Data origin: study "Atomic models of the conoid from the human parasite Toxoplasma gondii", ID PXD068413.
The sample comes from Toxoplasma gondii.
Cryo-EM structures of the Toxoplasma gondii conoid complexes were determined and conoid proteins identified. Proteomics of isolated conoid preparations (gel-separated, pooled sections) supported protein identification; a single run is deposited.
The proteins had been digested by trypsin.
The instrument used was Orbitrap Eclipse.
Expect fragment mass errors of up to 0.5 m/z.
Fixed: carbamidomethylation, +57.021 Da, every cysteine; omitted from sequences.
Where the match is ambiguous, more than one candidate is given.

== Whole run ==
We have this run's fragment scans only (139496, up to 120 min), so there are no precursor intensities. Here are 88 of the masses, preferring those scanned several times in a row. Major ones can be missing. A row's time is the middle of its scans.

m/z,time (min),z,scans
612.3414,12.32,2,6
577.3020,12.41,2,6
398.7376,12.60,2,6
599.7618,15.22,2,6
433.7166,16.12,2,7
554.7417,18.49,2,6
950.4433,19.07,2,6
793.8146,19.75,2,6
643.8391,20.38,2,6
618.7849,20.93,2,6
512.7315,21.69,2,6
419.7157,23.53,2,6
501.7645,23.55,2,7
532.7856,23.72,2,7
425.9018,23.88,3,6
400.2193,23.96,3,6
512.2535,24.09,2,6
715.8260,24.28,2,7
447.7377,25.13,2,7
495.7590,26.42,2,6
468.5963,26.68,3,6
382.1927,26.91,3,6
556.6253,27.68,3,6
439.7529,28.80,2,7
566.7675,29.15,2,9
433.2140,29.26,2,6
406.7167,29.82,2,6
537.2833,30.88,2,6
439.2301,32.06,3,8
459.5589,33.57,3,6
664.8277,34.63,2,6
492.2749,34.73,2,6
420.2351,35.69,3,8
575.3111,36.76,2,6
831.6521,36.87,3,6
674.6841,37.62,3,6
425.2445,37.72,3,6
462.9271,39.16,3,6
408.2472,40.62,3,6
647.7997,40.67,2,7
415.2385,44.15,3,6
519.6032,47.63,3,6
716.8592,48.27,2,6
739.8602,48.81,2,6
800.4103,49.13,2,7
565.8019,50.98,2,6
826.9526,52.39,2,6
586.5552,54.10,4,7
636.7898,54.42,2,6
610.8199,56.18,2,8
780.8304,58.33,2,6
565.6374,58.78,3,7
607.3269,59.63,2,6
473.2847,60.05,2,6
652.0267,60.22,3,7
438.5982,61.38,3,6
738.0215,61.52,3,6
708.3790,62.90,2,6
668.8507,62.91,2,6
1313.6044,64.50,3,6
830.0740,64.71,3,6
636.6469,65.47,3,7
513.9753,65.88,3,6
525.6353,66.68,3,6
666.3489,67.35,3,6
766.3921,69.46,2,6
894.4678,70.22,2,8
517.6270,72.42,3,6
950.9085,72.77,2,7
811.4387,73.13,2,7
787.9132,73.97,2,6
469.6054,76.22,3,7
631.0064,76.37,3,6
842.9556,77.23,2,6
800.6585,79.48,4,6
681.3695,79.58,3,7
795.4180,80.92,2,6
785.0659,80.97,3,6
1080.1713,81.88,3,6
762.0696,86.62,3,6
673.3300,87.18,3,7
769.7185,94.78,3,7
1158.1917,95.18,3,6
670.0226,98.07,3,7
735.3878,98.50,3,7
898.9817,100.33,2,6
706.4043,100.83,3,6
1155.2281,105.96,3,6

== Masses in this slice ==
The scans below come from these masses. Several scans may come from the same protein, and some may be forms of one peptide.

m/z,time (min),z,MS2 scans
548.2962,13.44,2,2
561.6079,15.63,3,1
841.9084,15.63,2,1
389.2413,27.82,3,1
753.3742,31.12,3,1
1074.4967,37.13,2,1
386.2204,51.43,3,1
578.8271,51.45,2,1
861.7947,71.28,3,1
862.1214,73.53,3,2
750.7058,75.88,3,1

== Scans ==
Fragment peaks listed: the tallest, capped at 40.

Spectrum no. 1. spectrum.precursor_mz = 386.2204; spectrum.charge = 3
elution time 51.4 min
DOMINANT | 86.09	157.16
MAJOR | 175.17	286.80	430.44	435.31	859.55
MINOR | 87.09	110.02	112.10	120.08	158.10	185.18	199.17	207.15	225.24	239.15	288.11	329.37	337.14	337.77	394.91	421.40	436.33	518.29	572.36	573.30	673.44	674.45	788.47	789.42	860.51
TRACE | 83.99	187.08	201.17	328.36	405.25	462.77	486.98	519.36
Sequence: ALIADTHFLR [99%]
Annotated peaks: imm(L/I) = 86.09, imm(H) = 110.02, imm(F) = 120.08, a2 or y1-H2O = 157.16, y1 = 175.17, b2 = 185.18, y5(3+) = 225.24, y4(2+) = 286.80, y2 = 288.11, y5-H2O(2+) = 328.36, y5(2+) = 337.14, y6(2+) = 394.91, y7-H2O(2+) = 421.40, y7(2+) = 430.44, y3 = 435.31, y3 isotope = 436.33, y8(2+) = 486.98, y4 = 572.36, y4 isotope = 573.30, y5 = 673.44, y6 = 788.47, y6 isotope = 789.42, y7 = 859.55, y7 isotope = 860.51

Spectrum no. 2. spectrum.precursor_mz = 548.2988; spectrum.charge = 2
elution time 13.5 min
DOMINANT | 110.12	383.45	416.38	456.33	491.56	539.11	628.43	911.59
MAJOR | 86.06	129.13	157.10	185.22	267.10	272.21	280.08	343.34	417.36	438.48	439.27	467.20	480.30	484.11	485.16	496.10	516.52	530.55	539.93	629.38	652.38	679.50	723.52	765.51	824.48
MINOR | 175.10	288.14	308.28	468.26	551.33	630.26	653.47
Sequence: LASTATAHAPR [99%]
Annotated peaks: imm(H) = 110.12, a2 or y1-H2O = 157.10, y1 = 175.10, b2 = 185.22, y2 or b3 = 272.21, y3 = 343.34, y9(2+) = 456.33, y4 = 480.30, parent-H2O(2+) = 539.11, y5 = 551.33, y6 = 652.38, y6 isotope = 653.47, y7 = 723.52, y8 or b9 = 824.48, y9 = 911.59

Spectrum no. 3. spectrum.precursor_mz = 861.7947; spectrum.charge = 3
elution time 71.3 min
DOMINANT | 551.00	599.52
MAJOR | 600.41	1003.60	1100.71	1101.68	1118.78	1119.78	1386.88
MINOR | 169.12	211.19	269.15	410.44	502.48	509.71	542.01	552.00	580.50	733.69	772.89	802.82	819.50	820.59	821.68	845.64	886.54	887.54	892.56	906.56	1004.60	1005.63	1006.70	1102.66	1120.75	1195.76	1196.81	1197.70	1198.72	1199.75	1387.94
Sequence: VSSPVLTHALLPGNPPPSPYNVNGR [90%]
Annotated peaks: b2-H2O = 169.12, y7(2+) = 410.44, y9(2+) = 502.48, y10(2+) = 551.00, y11(2+) or b12-H2O(2+) = 599.52, y14(2+) or b15-H2O(2+) = 733.69, y7 = 819.50, y7 isotope = 820.59, b9 = 892.56, y8 = 906.56, y9 = 1003.60, y9 isotope = 1004.60, b10 = 1005.63, b10 isotope = 1006.70, y10 = 1100.71, y10 isotope = 1101.68, b11 = 1118.78, y11 = 1197.70, y11 isotope = 1198.72, b14 = 1386.88, b14 isotope = 1387.94

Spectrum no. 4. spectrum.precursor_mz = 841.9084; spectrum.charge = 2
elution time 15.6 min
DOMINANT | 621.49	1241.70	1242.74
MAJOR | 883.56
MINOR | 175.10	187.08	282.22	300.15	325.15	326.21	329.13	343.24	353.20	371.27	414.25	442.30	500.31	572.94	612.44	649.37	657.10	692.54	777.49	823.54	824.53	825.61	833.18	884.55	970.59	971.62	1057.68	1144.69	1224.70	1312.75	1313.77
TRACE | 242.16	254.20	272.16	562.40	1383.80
Sequence: EGLAAPSSSPHSQGTTR [99%]
Annotated peaks: y1 = 175.10, b2 = 187.08, a3 = 272.16, b3-H2O = 282.22, b3 = 300.15, a4 = 343.24, b4-H2O = 353.20, b4 = 371.27, a5 = 414.25, b5 = 442.30, y5 = 562.40, y11(2+) = 572.94, y12-H2O(2+) = 612.44, y12(2+) = 621.49, y6 = 649.37, y13(2+) = 657.10, y14(2+) = 692.54, y16(2+) = 777.49, parent-H2O(2+) = 833.18, y8 = 883.56, y8 isotope = 884.55, y9 = 970.59, y9 isotope = 971.62, y10 = 1057.68, y11 = 1144.69, y12-NH3 = 1224.70, y12 = 1241.70, y12 isotope = 1242.74, y13 = 1312.75, y13 isotope = 1313.77, y14 = 1383.80

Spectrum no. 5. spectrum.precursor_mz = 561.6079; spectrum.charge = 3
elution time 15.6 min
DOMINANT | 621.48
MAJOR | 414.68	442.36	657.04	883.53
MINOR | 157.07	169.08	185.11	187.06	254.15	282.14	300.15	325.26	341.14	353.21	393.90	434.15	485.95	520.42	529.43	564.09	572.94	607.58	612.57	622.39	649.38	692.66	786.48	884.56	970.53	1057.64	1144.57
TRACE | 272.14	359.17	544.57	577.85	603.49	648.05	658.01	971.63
The same neutral mass as scan 4, at another charge and at about the same time. The peaks in common include that scan's y8, y9, y10, y11, y11(2+), y12(2+), y13(2+) and y14(2+).
Sequence: EGLAAPSSSPHSQGTTR [99%]
Annotated peaks: y1-H2O = 157.07, b2-H2O = 169.08, b2 = 187.06, a3 = 272.14, b3-H2O or y5(2+) = 282.14, b3 = 300.15, y6(2+) = 325.26, b4-H2O = 353.21, y3-H2O = 359.17, y7(2+) = 393.90, y12(3+) = 414.68, y4 = 434.15, b5 or y8(2+) = 442.36, y9(2+) = 485.95, y10-H2O(2+) = 520.42, y10(2+) = 529.43, y11(2+) = 572.94, y12-H2O(2+) = 612.57, y12(2+) = 621.48, y13-H2O(2+) = 648.05, y6 = 649.38, y13(2+) = 657.04, y14(2+) = 692.66, y7 = 786.48, y8 = 883.53, y8 isotope = 884.56, y9 = 970.53, y9 isotope = 971.63, y10 = 1057.64, y11 = 1144.57

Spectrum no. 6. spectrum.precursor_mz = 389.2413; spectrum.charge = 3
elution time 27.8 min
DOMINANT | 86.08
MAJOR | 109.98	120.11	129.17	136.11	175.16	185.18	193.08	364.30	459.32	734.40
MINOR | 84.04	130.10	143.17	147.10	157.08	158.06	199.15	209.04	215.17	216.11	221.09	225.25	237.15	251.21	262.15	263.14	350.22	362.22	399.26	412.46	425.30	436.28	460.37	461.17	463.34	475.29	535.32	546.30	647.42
Sequence: none found

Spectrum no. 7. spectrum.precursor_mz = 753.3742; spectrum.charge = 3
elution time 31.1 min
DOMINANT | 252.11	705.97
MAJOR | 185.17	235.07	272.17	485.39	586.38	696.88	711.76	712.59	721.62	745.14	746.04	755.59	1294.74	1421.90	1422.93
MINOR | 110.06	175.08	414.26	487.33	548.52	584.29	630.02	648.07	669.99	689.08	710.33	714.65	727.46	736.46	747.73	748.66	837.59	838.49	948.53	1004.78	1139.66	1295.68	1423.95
Sequence: NHPFQNVPGTSETQHVAPAAR [90%]
Annotated peaks: imm(H) = 110.06, y1 or b3(2+) = 175.08, b2 = 252.11, y4 = 414.26, y5 = 485.39, y6 or y11(2+) = 584.29, y19(3+) = 669.99, y14(2+) = 711.76, y7 = 721.62, parent-H2O(3+) = 747.73, b7 = 837.59, y14 = 1421.90, y14 isotope = 1422.93

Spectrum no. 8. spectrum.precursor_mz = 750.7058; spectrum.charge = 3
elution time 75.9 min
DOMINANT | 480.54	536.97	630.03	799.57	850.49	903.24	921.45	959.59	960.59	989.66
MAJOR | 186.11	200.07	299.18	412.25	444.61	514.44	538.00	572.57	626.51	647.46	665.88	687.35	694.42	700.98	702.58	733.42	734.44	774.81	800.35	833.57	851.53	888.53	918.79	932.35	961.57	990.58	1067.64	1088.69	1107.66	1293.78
Sequence: RLPSTAFDALADAAVGSDTESR [90%]
Annotated peaks: b8(2+) = 444.61, b9(2+) = 480.54, b10(2+) = 536.97, b11(2+) = 572.57, b6 = 626.51, b12(2+) = 630.03, y6 = 694.42, b14(2+) = 700.98, y7-H2O = 733.42, y8 = 850.49, y8 isotope = 851.53, b8 = 888.53, y9 = 921.45, b9 = 959.59, y11 = 1107.66

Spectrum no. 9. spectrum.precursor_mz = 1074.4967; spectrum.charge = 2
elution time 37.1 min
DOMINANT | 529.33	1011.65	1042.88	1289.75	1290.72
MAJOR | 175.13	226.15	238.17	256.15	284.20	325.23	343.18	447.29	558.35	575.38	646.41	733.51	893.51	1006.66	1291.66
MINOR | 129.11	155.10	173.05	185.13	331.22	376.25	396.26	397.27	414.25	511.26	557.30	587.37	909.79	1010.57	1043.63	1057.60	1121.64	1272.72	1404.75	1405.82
Sequence: ATASPSASADPADLCSAQATQK [99%]
Annotated peaks: y1-H2O = 129.11, b2-H2O = 155.10, b2 = 173.05, b3-H2O = 226.15, b4 = 331.22, y3 = 376.25, y4 = 447.29, y5-H2O = 557.30, a7 or y5-NH3 = 558.35, y5 = 575.38, y6 = 646.41, y7 = 733.51, y8 = 893.51, y18(2+) = 909.79, y9 = 1006.66, y10 = 1121.64, y12-NH3 = 1272.72, y12 = 1289.75, y12 isotope = 1290.72, y13 = 1404.75, y13 isotope = 1405.82

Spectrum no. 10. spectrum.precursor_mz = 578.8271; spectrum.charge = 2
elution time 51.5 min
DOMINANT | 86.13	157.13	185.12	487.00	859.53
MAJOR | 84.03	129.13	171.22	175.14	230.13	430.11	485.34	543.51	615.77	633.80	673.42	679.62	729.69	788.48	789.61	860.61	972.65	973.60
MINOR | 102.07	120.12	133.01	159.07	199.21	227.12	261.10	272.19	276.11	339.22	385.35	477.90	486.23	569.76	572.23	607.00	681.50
Same neutral mass as scan 1, in a different charge state and at about the same time. Recurring here: that scan's b2, y1, y5, y6, y7, y7(2+) and y8(2+).
Sequence: ALIADTHFLR [99%]
Annotated peaks: imm(L/I) = 86.13, imm(F) = 120.12, a2 or y1-H2O = 157.13, y1 = 175.14, b2 = 185.12, y7(2+) = 430.11, y8(2+) = 487.00, y9(2+) = 543.51, parent-H2O(2+) = 569.76, y5 = 673.42, y6 = 788.48, y6 isotope = 789.61, y7 = 859.53, y7 isotope = 860.61, y8 = 972.65

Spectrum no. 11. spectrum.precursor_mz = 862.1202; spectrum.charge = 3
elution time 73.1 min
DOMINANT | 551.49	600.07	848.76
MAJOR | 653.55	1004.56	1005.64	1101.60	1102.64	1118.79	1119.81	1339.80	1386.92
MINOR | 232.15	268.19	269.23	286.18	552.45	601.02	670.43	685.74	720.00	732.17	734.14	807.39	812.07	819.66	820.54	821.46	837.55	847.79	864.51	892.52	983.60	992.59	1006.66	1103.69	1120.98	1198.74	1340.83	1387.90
Compared with scan 3, the neutral mass is about 0.98 Da heavier. Recurring here: that scan's b9, b11, b14 and y10(2+).
Sequence: VSSPVLTHALLPGNPPPSPYNVN(deam)GR [70%]; VSSPVLTHALLPGNPPPSPYN(deam)VNGR [10%]
The peaks do not settle the modification site.
Annotated peaks under the best match: y2 = 232.15, y10(2+) = 551.49, y11(2+) = 600.07, y13(2+) or b14-NH3(2+) = 685.74, y14(2+) = 734.14, y7 = 820.54, b9 = 892.52, y19-H2O(2+) = 992.59, y9 = 1004.56, y10 = 1101.60, y10 isotope = 1102.64, b11 = 1118.79, y11 = 1198.74, b14 = 1386.92, b14 isotope = 1387.90

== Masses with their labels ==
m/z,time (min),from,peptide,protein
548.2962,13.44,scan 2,LASTATAHAPR,Uncharacterized protein (S8EVD1)
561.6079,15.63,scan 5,EGLAAPSSSPHSQGTTR,CDPK6
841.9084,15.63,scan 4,EGLAAPSSSPHSQGTTR,CDPK6
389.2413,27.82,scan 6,unknown,-
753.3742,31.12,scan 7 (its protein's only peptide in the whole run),NHPFQNVPGTSETQHVAPAAR,RING-type domain-containing protein (S8G4T7) (rests on one peptide)
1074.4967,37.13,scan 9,ATASPSASADPADLCSAQATQK,Uncharacterized protein (S8EVD1)
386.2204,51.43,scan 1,ALIADTHFLR,Uncharacterized protein (S8EVD1)
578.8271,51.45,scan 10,ALIADTHFLR,Uncharacterized protein (S8EVD1)
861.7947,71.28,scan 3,VSSPVLTHALLPGNPPPSPYNVNGR,CDPK6
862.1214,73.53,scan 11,VSSPVLTHALLPGNPPPSPYNVN(deam)GR (uncertain),"CDPK6, if the peptide is right"
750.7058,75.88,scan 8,RLPSTAFDALADAAVGSDTESR,Uncharacterized protein (S8EVD1)

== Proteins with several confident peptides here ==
- Scans 1, 2, 8, 9 and 10: 4 peptides of Uncharacterized protein (TGME49_248130, S8EVD1). These scans cover residues 354-375, 710-741 and 850-860 of its 865 residues.
- Scans 3, 4 and 5: 2 peptides of non-specific serine/threonine protein kinase (CDPK6, S8EQY1). These scans cover residues 574-590 and 607-631 of its 1477 residues. Scan 11 may belong here too.